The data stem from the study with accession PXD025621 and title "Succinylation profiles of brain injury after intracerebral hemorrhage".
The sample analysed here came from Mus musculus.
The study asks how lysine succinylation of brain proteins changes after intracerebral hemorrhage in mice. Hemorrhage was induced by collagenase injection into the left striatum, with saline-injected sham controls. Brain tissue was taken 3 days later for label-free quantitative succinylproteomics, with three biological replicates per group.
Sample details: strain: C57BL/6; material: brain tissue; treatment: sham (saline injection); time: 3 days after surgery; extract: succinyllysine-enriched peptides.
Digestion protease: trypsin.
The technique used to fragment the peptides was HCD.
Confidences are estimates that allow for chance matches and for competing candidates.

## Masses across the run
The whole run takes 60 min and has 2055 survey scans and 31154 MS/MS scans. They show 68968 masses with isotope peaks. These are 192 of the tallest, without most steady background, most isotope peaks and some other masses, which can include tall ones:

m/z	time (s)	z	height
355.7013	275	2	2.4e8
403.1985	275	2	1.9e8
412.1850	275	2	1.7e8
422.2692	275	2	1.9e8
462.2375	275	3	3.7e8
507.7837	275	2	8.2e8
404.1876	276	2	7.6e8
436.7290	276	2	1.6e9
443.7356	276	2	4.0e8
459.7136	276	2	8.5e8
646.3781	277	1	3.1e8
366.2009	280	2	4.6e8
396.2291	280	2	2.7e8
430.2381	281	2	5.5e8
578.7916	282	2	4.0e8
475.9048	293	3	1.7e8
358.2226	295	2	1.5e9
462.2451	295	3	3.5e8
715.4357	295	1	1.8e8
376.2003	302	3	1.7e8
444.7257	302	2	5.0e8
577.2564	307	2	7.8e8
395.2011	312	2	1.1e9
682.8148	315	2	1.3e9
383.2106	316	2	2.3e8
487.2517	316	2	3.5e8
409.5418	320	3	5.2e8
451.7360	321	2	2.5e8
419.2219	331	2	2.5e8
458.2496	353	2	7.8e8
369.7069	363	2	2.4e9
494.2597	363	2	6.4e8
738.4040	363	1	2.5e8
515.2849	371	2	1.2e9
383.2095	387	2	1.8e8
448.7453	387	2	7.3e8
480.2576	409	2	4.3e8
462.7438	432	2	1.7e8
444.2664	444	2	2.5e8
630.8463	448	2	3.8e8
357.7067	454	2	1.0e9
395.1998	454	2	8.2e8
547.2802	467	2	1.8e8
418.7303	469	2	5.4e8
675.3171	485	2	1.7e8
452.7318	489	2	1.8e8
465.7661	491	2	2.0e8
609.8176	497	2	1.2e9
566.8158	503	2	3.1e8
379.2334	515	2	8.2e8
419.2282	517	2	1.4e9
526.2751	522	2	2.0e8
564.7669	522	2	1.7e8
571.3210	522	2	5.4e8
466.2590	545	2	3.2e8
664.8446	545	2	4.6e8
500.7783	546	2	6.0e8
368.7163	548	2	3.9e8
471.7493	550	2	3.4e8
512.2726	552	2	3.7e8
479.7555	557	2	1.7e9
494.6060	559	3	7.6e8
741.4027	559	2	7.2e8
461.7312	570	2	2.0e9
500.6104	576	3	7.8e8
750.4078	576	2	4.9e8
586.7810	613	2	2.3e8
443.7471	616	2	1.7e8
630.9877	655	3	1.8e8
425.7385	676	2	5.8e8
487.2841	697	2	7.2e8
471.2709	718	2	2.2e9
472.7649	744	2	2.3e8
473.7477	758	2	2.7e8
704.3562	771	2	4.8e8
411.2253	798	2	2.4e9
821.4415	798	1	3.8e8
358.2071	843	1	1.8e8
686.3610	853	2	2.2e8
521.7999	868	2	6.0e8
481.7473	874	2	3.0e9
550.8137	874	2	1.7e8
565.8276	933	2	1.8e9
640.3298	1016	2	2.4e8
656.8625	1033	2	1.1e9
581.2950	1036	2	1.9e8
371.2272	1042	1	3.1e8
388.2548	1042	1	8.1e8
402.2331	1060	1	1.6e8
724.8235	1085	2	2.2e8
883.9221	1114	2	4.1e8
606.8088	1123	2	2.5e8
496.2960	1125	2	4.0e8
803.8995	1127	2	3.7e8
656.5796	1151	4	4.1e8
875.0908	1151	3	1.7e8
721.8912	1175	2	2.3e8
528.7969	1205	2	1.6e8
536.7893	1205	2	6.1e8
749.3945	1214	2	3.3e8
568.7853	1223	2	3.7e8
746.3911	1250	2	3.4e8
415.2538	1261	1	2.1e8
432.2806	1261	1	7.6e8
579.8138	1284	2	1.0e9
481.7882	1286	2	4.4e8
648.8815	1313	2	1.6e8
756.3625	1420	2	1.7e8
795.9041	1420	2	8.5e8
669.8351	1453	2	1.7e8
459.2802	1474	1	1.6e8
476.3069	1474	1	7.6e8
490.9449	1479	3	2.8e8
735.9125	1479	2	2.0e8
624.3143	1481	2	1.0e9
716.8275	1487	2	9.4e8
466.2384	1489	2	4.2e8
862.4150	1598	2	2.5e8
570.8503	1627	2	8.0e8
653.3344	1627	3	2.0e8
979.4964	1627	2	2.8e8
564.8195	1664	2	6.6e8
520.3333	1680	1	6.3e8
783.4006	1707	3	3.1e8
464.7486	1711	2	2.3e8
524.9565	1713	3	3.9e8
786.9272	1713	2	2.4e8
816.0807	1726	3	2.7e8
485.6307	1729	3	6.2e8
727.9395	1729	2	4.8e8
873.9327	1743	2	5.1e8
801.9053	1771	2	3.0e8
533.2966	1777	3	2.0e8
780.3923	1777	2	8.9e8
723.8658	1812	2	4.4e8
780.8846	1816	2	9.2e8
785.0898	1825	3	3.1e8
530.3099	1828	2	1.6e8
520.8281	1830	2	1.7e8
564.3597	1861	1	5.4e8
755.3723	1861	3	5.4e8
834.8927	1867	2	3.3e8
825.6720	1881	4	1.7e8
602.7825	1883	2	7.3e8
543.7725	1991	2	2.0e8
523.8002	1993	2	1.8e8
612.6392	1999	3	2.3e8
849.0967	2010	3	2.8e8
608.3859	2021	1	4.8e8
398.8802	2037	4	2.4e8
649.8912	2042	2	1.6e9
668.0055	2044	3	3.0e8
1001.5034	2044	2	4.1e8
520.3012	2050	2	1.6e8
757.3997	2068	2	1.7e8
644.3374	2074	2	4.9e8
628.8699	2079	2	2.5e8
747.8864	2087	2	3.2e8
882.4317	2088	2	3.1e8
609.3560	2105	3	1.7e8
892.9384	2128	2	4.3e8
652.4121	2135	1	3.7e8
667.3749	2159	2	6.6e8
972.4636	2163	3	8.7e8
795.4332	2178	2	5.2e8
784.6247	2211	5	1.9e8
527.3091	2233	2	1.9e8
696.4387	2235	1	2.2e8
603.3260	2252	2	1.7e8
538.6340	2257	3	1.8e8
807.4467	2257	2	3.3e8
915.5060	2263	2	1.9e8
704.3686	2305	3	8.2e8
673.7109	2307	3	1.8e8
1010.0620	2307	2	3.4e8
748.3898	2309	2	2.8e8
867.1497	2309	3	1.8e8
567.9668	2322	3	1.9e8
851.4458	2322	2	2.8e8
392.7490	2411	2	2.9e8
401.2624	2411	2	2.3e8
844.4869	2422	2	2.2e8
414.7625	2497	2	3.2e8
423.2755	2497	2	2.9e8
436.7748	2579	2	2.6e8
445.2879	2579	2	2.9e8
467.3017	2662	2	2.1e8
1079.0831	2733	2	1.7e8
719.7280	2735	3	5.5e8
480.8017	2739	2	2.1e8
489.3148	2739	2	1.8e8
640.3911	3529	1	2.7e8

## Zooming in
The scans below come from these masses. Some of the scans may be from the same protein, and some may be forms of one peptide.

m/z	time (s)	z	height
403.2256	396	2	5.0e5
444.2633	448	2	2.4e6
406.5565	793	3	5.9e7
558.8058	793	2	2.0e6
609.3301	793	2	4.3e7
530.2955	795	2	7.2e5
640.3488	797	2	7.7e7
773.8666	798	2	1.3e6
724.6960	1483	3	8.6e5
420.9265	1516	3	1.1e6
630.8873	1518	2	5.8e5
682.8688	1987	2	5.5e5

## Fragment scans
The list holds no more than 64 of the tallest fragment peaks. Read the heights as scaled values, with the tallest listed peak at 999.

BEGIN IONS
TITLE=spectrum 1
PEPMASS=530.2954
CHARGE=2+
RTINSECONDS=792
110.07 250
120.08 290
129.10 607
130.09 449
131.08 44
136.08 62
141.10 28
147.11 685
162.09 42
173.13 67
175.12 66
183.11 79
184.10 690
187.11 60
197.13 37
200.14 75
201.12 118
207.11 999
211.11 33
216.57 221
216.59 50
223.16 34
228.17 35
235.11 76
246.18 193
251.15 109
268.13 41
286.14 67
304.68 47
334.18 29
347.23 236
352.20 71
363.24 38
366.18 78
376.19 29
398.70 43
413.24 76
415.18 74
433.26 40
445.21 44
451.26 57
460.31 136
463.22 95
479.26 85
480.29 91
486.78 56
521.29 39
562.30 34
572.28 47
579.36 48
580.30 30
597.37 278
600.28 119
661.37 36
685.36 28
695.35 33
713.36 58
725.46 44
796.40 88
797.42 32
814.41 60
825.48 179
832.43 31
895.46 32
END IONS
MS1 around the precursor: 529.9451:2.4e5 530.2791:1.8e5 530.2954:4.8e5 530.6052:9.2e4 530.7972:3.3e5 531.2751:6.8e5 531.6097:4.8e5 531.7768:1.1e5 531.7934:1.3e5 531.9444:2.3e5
Top candidate: SFK(succ)HLTVK, probability 90%
Annotated peaks: {"y1": 147.11, "y2": 246.18, "y3": 347.23, "y4": 460.31, "y5": 597.37, "y6": 825.48, "y6++": 413.24, "y7++": 486.78, "b2": 235.11, "b3": 463.22, "b4": 600.28, "b5": 713.36, "b6": 814.41, "y1-H2O": 129.10, "y1-NH3": 130.09, "y2-H2O": 228.17, "y5-H2O": 579.36, "b3-H2O": 445.21, "b5-H2O": 695.35, "b6-H2O": 796.40, "b6-H2O++": 398.70, "b7-H2O": 895.46, "a2": 207.11, "a5": 685.36, "p-H2O++": 521.29, "int TV-CO": 173.13, "int TV-H2O": 183.11, "int TV": 201.12, "int HL-CO": 223.16, "int HL": 251.15, "int HLT-H2O": 334.18, "int HLT": 352.20, "int K(succ)H": 366.18, "int FK(succ)": 376.19, "int HLTV": 451.26, "int K(succ)HL": 479.26, "int K(succ)HLT": 580.30, "immonium H": 110.07, "immonium F": 120.08}

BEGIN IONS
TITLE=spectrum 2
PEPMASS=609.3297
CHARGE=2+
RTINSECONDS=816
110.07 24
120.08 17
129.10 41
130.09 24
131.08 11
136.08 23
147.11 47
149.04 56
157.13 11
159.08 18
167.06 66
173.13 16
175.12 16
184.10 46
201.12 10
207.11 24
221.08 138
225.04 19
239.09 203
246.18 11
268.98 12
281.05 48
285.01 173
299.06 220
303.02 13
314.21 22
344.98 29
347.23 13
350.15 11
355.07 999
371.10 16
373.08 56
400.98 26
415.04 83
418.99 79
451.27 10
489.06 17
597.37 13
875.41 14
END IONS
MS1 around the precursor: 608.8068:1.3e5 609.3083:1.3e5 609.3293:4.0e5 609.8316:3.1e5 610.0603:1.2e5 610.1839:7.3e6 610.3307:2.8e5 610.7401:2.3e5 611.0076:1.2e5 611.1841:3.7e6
Against scan 1, this peptide measures about 158.07 Da heavier. The two peak together, so the shorter may have broken off the longer in the ion source. The peaks in common include scan 1's y1, y2, y3 and y5.
Top candidate: TGSFK(succ)HLTVK, probability 90%
Annotated peaks: {"y1": 147.11, "y2": 246.18, "y3": 347.23, "y5": 597.37, "b2": 159.08, "y1-H2O": 129.10, "y1-NH3": 130.09, "a2": 131.08, "immonium H": 110.07, "immonium F": 120.08}

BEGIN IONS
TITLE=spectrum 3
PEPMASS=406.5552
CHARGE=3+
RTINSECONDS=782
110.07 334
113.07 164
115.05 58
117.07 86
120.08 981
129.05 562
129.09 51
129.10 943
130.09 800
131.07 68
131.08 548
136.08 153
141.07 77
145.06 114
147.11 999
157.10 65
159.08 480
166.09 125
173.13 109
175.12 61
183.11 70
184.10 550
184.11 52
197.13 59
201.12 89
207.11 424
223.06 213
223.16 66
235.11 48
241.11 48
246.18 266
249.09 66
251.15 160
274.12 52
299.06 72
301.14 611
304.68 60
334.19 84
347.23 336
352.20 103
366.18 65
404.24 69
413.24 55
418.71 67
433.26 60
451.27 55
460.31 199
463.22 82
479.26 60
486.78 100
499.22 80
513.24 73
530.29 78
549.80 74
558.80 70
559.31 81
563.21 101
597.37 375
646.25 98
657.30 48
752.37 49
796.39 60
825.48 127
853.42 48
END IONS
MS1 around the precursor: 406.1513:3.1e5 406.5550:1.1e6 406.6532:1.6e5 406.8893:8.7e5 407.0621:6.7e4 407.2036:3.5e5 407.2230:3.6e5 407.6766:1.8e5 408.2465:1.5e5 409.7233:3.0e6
The same neutral mass as scan 2, in a different charge state. The peaks in common include that scan's b2, y1, y2, y3 and y5.
Top candidate: TGSFK(succ)HLTVK, probability 99%
Annotated peaks: {"y1": 147.11, "y2": 246.18, "y3": 347.23, "y4": 460.31, "y5": 597.37, "y6": 825.48, "y6++": 413.24, "y7++": 486.78, "y8++": 530.29, "y9++": 558.80, "b2": 159.08, "y1-H2O": 129.10, "y1-NH3": 130.09, "y6-H2O++": 404.24, "y9-H2O++": 549.80, "b2-H2O": 141.07, "b7-H2O": 853.42, "a2": 131.08, "int GS-CO": 117.07, "int GS": 145.06, "int TV-CO": 173.13, "int TV-H2O": 183.11, "int TV": 201.12, "int SF-CO": 207.11, "int HL-CO": 223.16, "int SF": 235.11, "int HL": 251.15, "int HLT-H2O": 334.19, "int HLT": 352.20, "int K(succ)H": 366.18, "int HLTV": 451.27, "int SFK(succ)": 463.22, "int K(succ)HL": 479.26, "int FK(succ)H": 513.24, "immonium H": 110.07, "immonium F": 120.08, "y9++ isotope": 559.31}

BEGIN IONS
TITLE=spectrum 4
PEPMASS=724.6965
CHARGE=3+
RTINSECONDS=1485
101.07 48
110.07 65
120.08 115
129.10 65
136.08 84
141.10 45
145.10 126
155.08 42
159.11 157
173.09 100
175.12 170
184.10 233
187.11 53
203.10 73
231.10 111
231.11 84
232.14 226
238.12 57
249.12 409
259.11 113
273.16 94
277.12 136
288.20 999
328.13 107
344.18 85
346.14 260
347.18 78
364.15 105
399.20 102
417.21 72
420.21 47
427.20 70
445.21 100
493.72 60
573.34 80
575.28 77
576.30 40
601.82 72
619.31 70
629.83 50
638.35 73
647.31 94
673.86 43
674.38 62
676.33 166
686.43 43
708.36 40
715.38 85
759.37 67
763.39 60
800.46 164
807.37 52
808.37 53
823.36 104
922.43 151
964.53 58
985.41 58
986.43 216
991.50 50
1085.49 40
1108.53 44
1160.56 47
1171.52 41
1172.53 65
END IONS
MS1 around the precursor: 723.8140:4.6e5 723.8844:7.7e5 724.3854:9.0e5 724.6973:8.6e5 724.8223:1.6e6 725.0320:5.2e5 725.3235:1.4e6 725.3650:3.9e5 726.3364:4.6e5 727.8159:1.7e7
Top candidate: unassigned

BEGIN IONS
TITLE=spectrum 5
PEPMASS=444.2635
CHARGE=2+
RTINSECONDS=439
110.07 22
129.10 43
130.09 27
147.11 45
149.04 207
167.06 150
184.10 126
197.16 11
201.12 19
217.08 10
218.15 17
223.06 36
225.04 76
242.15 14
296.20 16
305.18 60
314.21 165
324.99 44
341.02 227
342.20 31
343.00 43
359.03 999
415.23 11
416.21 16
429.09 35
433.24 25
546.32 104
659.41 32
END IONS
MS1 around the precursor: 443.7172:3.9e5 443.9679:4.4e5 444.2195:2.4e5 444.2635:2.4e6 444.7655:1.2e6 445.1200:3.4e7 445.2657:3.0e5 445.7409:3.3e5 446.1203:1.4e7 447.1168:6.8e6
Top candidate: K(succ)IIQSAK, probability 99%
Annotated peaks: {"y1": 147.11, "y2": 218.15, "y3": 305.18, "y4": 433.24, "y5": 546.32, "y6": 659.41, "b2": 342.20, "y1-H2O": 129.10, "y1-NH3": 130.09, "y4-H2O": 415.23, "y4-NH3": 416.21, "a1": 201.12, "a2": 314.21}

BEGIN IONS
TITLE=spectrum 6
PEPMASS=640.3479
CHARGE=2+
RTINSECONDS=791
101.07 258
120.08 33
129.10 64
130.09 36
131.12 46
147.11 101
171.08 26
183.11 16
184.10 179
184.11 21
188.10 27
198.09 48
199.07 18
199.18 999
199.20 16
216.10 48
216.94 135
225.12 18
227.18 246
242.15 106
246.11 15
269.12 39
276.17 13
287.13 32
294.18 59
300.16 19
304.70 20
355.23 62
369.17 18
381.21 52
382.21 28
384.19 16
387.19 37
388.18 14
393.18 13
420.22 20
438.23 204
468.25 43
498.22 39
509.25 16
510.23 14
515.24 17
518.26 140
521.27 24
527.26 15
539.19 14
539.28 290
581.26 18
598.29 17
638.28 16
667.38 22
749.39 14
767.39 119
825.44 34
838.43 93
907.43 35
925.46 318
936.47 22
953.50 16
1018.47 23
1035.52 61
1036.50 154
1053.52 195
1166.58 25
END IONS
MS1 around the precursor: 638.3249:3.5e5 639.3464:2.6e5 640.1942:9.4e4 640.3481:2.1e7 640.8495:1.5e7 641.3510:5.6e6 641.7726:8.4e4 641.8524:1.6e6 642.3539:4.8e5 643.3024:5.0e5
Top candidate: IIQSAK(succ)TGSFK, probability 99%
Annotated peaks: {"y1": 147.11, "y2": 294.18, "y3": 381.21, "y4": 438.23, "y5": 539.28, "y6": 767.39, "y7": 838.43, "y8": 925.46, "y9": 1053.52, "b2": 227.18, "b3": 355.23, "y1-H2O": 129.10, "y1-NH3": 130.09, "y2-H2O": 276.17, "y4-H2O": 420.22, "y5-H2O": 521.27, "y6-H2O": 749.39, "y9-NH3": 1036.50, "y9-H2O++": 518.26, "b7-NH3": 825.44, "a2": 199.18, "int QS-CO": 188.10, "int QS-H2O": 198.09, "int QS": 216.10, "int IQ": 242.15, "int TGS": 246.11, "int QSA-H2O": 269.12, "int QSA": 287.13, "int AK(succ)": 300.16, "int SAK(succ)": 387.19, "int TGSF": 393.18, "int QSAK(succ)": 515.24, "immonium Q": 101.07, "immonium F": 120.08}

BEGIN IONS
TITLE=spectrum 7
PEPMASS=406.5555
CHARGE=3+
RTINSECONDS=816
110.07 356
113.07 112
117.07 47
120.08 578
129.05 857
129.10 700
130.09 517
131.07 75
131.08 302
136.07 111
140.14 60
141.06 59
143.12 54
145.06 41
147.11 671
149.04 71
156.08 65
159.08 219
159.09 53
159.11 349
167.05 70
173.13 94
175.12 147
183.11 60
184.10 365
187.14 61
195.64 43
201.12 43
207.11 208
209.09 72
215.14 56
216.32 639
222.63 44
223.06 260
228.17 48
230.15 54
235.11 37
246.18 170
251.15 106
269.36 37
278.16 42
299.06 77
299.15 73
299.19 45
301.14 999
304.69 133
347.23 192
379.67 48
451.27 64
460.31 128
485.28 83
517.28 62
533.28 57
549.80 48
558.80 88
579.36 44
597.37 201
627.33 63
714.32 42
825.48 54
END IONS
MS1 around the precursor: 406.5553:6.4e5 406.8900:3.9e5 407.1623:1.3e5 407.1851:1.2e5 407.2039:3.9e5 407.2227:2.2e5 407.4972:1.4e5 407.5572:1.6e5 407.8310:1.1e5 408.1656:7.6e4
The same neutral mass as scan 2, in a different charge state and at about the same time. The peaks in common include that scan's b2, y1, y2, y3 and y5.
Top candidate: TGSFK(succ)HLTVK, probability 99%
Annotated peaks: {"y1": 147.11, "y2": 246.18, "y3": 347.23, "y4": 460.31, "y5": 597.37, "y5++": 299.19, "y6": 825.48, "y9++": 558.80, "b2": 159.08, "b6++": 379.67, "y1-H2O": 129.10, "y1-NH3": 130.09, "y2-H2O": 228.17, "y5-H2O": 579.36, "y9-H2O++": 549.80, "b2-H2O": 141.06, "a2": 131.08, "int HLTV": 451.27, "immonium H": 110.07, "immonium F": 120.08}

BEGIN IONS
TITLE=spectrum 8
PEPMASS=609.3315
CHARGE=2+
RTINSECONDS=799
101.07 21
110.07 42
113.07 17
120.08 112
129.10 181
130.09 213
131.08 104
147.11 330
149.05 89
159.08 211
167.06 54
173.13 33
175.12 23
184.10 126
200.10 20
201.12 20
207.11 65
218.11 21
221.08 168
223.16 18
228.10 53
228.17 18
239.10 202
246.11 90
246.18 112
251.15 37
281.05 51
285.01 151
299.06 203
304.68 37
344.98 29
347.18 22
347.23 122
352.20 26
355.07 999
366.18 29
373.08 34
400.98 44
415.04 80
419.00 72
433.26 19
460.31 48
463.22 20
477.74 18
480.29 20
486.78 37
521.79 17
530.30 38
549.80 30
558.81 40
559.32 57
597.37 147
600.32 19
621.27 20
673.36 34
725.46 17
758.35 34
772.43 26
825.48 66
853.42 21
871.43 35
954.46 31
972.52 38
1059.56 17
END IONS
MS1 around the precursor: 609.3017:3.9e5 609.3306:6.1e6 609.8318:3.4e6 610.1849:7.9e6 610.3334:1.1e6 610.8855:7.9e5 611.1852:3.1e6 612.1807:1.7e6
The same precursor as scan 2 and at about the same time. Shared peaks include scan 2's b2, y1, y2, y3 and y5.
Top candidate: TGSFK(succ)HLTVK, probability 99%
Annotated peaks: {"y1": 147.11, "y2": 246.18, "y3": 347.23, "y4": 460.31, "y5": 597.37, "y6": 825.48, "y7++": 486.78, "y8++": 530.30, "y9++": 558.81, "b2": 159.08, "b3": 246.11, "b6": 758.35, "b7": 871.43, "y1-H2O": 129.10, "y1-NH3": 130.09, "y2-H2O": 228.17, "y9-H2O++": 549.80, "b3-H2O": 228.10, "b7-H2O": 853.42, "b8-H2O": 954.46, "b8-H2O++": 477.74, "a2": 131.08, "a3": 218.11, "p-H2O++": 600.32, "int HLT": 352.20, "int SFK(succ)": 463.22, "immonium H": 110.07, "immonium F": 120.08}

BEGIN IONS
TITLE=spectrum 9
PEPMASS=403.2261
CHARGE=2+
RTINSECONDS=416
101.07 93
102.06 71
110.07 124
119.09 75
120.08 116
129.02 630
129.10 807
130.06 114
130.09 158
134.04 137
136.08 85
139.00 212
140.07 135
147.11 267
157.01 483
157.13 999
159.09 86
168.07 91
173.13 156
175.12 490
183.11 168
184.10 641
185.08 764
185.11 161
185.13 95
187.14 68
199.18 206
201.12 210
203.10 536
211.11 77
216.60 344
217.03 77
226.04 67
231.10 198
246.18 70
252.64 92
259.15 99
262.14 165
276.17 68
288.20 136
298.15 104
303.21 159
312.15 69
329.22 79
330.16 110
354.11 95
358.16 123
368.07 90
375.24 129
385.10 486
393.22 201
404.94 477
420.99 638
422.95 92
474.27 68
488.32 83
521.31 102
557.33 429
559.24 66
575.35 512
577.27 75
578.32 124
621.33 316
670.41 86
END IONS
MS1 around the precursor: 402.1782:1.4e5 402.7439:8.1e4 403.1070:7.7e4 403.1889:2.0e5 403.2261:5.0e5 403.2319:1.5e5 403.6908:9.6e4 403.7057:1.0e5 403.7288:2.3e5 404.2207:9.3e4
Top candidate: TESLVTR, probability 80%
Annotated peaks: {"y1": 175.12, "y2": 276.17, "y3": 375.24, "y4": 488.32, "y5": 575.35, "b2": 231.10, "a2": 203.10, "immonium E": 102.06}

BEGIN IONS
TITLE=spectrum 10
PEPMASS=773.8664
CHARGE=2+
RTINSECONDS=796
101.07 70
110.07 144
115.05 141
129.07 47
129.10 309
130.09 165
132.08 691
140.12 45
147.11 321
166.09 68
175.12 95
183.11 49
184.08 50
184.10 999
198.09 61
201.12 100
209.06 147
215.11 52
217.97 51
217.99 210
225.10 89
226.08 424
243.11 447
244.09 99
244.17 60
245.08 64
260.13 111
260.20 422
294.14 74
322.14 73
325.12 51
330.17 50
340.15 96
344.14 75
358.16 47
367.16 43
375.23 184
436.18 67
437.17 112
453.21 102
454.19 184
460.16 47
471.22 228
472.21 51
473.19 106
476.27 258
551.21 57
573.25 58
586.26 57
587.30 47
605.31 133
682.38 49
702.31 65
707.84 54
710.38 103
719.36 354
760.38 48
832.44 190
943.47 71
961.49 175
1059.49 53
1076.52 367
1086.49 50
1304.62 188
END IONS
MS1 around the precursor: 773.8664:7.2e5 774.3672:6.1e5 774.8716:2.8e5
Top candidate: NQK(succ)DEINETDLK, probability 99%
Annotated peaks: {"y1": 147.11, "y2": 260.20, "y3": 375.23, "y4": 476.27, "y5": 605.31, "y6": 719.36, "y7": 832.44, "y8": 961.49, "y9": 1076.52, "y10": 1304.62, "b2": 243.11, "b3": 471.22, "y1-H2O": 129.10, "y1-NH3": 130.09, "y5-H2O": 587.30, "y8-H2O": 943.47, "y9-NH3": 1059.49, "y11-H2O++": 707.84, "b2-H2O": 225.10, "b2-NH3": 226.08, "b3-H2O": 453.21, "b3-NH3": 454.19, "a2": 215.11, "int NE": 244.09, "int DE": 245.08, "int TDL": 330.17, "int DEI-H2O": 340.15, "int K(succ)D": 344.14, "int DEI": 358.16, "int K(succ)DE": 473.19, "immonium Q": 101.07}

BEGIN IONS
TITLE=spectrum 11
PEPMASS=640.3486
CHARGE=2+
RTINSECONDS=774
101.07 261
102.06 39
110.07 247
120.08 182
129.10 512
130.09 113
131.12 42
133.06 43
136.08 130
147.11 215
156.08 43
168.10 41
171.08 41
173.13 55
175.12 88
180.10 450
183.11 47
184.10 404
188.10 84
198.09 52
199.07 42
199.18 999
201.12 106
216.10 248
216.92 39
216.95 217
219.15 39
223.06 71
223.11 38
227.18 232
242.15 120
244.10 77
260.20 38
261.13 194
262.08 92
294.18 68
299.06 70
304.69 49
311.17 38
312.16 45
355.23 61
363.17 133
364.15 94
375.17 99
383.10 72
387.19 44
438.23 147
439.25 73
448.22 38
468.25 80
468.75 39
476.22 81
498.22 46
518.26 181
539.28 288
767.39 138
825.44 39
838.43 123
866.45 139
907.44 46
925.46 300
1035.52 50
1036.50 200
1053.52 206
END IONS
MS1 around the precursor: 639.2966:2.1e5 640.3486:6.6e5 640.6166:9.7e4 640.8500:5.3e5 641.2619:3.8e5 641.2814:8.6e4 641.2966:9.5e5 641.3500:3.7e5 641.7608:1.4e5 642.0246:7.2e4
Same precursor as scan 6 and at about the same time. Recurring here: that scan's y1, y2, y4, y5, y6, y7, y8 and y9.
Top candidate: IIQSAK(succ)TGSFK, probability 99%
Annotated peaks: {"y1": 147.11, "y2": 294.18, "y4": 438.23, "y5": 539.28, "y6": 767.39, "y7": 838.43, "y8": 925.46, "y9": 1053.52, "b2": 227.18, "b3": 355.23, "y1-H2O": 129.10, "y1-NH3": 130.09, "y8-H2O": 907.44, "y9-H2O": 1035.52, "y9-NH3": 1036.50, "y9-H2O++": 518.26, "b7-NH3": 825.44, "a2": 199.18, "int QS-CO": 188.10, "int QS-H2O": 198.09, "int QS": 216.10, "int IQ": 242.15, "int SAK(succ)": 387.19, "immonium Q": 101.07, "immonium F": 120.08}

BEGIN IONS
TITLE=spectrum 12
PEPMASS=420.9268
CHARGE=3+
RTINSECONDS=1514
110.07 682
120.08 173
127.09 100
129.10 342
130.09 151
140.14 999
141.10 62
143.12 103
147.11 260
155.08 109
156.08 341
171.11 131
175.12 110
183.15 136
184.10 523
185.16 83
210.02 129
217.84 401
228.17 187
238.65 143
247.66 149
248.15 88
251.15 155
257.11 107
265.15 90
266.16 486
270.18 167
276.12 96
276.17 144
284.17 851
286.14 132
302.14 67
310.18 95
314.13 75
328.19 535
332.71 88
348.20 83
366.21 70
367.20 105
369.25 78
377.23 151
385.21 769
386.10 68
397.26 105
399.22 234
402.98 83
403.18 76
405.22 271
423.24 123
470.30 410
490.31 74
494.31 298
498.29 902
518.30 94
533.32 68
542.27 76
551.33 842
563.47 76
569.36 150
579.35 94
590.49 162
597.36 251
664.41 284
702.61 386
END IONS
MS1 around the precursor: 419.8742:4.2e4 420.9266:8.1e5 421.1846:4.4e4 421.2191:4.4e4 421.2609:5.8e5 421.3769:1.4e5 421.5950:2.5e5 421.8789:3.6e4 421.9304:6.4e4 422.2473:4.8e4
Top candidate: VK(succ)GLVLGPIHK, probability 98%
Annotated peaks: {"y1": 147.11, "y2": 284.17, "y3": 397.26, "y4": 494.31, "y4++": 247.66, "y5": 551.33, "y5++": 276.17, "y6": 664.41, "y6++": 332.71, "b2": 328.19, "b3": 385.21, "b4": 498.29, "b5": 597.36, "y1-H2O": 129.10, "y1-NH3": 130.09, "y2-H2O": 266.16, "b2-H2O": 310.18, "b3-H2O": 367.20, "b5-H2O": 579.35, "a4": 470.30, "a5": 569.36, "int GP-CO": 127.09, "int GL-CO": 143.12, "int GP": 155.08, "int GL": 171.11, "int IH": 251.15, "int GLV": 270.18, "int K(succ)G": 286.14, "int PIH": 348.20, "int K(succ)GL": 399.22, "int GPIH": 405.22, "immonium H": 110.07}

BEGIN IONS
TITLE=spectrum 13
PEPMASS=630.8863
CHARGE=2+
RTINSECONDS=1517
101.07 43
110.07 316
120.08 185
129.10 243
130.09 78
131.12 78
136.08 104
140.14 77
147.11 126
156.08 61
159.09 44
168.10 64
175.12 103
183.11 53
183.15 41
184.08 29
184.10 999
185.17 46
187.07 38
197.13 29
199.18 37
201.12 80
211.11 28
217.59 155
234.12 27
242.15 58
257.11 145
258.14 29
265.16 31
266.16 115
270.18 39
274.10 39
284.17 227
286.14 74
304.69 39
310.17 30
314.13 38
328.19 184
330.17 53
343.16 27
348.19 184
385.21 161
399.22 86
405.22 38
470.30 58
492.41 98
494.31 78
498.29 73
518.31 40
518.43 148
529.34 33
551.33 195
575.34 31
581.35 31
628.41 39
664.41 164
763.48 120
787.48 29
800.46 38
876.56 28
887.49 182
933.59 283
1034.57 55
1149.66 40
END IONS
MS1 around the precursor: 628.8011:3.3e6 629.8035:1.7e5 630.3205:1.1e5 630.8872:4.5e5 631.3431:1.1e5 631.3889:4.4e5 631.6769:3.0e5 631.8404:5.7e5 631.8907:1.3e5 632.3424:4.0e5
The same neutral mass as scan 12, in a different charge state and at about the same time. The peaks in common include that scan's b2, b3, b4, y1, y2, y4, y5 and y6.
Top candidate: VK(succ)GLVLGPIHK, probability 99%
Annotated peaks: {"y1": 147.11, "y2": 284.17, "y4": 494.31, "y5": 551.33, "y6": 664.41, "y7": 763.48, "y8": 876.56, "y9": 933.59, "y10++": 581.35, "b2": 328.19, "b3": 385.21, "b4": 498.29, "y1-H2O": 129.10, "y1-NH3": 130.09, "y2-H2O": 266.16, "b2-H2O": 310.17, "a4": 470.30, "int GLV": 270.18, "int K(succ)GL": 399.22, "int GPIH": 405.22, "immonium H": 110.07}

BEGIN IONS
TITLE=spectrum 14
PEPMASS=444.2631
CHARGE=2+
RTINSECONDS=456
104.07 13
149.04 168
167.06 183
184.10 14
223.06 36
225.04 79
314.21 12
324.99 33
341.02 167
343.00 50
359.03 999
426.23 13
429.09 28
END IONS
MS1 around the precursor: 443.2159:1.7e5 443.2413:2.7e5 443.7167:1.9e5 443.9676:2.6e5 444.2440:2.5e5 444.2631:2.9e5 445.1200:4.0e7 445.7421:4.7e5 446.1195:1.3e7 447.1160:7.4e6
Top candidate: KIIQSAK(succ), probability 35% or K(succ)IIQSAK, probability 25%
Annotated peaks (first sequence): nothing assigned

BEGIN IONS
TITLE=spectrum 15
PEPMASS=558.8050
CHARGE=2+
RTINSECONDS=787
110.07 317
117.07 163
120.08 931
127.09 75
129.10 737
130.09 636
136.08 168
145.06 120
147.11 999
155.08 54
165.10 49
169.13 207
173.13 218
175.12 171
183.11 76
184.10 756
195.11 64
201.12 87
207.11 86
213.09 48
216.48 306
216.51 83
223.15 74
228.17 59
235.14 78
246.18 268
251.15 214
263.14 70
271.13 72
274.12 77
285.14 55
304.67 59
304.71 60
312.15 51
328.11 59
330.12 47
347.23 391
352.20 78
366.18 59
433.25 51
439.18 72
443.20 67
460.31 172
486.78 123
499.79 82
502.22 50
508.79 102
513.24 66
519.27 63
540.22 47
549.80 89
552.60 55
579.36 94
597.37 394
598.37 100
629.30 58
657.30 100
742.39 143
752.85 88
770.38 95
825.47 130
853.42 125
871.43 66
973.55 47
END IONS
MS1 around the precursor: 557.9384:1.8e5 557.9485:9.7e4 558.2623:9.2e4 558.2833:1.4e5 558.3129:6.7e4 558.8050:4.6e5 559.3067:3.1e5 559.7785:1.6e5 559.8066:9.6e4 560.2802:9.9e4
Relative to scan 1, this peptide measures about 57.02 Da heavier. The two peak together, so the shorter may have broken off the longer in the ion source. Shared peaks include scan 1's y1, y2, y3, y4, y5 and y7++. Moved by the same mass: that scan's b4 to 657.30 (b5 here), b5 to 770.38 (b6 here), b6 to 871.43 (b7 here).
Top candidate: GSFK(succ)HLTVK, probability 90%
Annotated peaks: {"y1": 147.11, "y2": 246.18, "y3": 347.23, "y4": 460.31, "y5": 597.37, "y7++": 486.78, "b2": 145.06, "b5": 657.30, "b6": 770.38, "b7": 871.43, "y1-H2O": 129.10, "y1-NH3": 130.09, "y2-H2O": 228.17, "y5-H2O": 579.36, "b3-H2O": 274.12, "b4-H2O": 502.22, "b7-H2O": 853.42, "a2": 117.07, "a5": 629.30, "a6": 742.39, "p-H2O++": 549.80, "int TV-CO": 173.13, "int TV-H2O": 183.11, "int TV": 201.12, "int HL-CO": 223.15, "int HL": 251.15, "int HLT": 352.20, "int K(succ)H": 366.18, "int FK(succ)H": 513.24, "immonium H": 110.07, "immonium F": 120.08}

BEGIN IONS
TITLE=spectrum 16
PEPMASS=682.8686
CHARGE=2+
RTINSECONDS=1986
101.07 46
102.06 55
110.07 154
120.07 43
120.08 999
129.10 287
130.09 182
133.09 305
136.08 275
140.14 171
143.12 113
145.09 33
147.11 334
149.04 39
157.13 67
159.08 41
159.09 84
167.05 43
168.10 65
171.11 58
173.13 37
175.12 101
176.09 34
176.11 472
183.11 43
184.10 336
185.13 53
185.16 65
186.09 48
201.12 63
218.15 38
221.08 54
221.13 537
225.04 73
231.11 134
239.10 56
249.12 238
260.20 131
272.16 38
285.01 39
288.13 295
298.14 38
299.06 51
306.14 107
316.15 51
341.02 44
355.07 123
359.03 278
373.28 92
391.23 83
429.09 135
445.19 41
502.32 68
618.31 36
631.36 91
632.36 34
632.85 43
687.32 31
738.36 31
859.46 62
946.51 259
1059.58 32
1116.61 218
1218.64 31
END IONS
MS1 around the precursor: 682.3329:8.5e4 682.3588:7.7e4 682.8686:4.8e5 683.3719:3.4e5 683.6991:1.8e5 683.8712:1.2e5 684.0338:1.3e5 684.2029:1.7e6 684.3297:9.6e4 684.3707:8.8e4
Top candidate: FTGLSK(succ)EELLK, probability 99%
Annotated peaks: {"y1": 147.11, "y2": 260.20, "y3": 373.28, "y4": 502.32, "y5": 631.36, "y7": 946.51, "y8": 1059.58, "y9": 1116.61, "b2": 249.12, "b3": 306.14, "y1-H2O": 129.10, "y1-NH3": 130.09, "b2-H2O": 231.11, "b3-H2O": 288.13, "a2": 221.13, "int GL-CO": 143.12, "int TG": 159.08, "int GL": 171.11, "int LS-CO": 173.13, "int LS-H2O": 183.11, "int LS": 201.12, "int TGL": 272.16, "int SK(succ)-H2O": 298.14, "int SK(succ)": 316.15, "int SK(succ)E": 445.19, "immonium E": 102.06, "immonium F": 120.08}

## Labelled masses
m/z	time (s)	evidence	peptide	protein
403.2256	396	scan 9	TESLVTR (uncertain)	Slc3a2, if the peptide is right
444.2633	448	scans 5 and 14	K(succ)IIQSAK	Atp5mg
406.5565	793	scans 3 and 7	TGSFK(succ)HLTVK	Atp5mg
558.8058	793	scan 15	GSFK(succ)HLTVK	Atp5mg
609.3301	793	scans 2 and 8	TGSFK(succ)HLTVK	Atp5mg
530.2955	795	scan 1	SFK(succ)HLTVK	Atp5mg
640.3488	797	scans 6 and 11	IIQSAK(succ)TGSFK	Atp5mg
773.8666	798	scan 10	NQK(succ)DEINETDLK	Slc3a2
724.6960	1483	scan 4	unlabelled	-
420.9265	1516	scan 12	VK(succ)GLVLGPIHK	Slc3a2
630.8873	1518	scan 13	VK(succ)GLVLGPIHK	Slc3a2
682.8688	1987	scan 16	FTGLSK(succ)EELLK	Slc3a2

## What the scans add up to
- Scans 1, 2, 3, 5, 6, 7, 8, 11 and 15: 5 peptides of ATP synthase F(0) complex subunit g, mitochondrial (Atp5mg, Q9CPQ8). These scans cover residues 55-71 of its 103 residues. Scan 14 may belong here too.
- Scans 10, 12, 13 and 16: 3 peptides of Amino acid transporter heavy chain SLC3A2 (Slc3a2, P10852). These scans cover residues 54-64 and 149-171 of its 526 residues. Scan 9 may belong here too.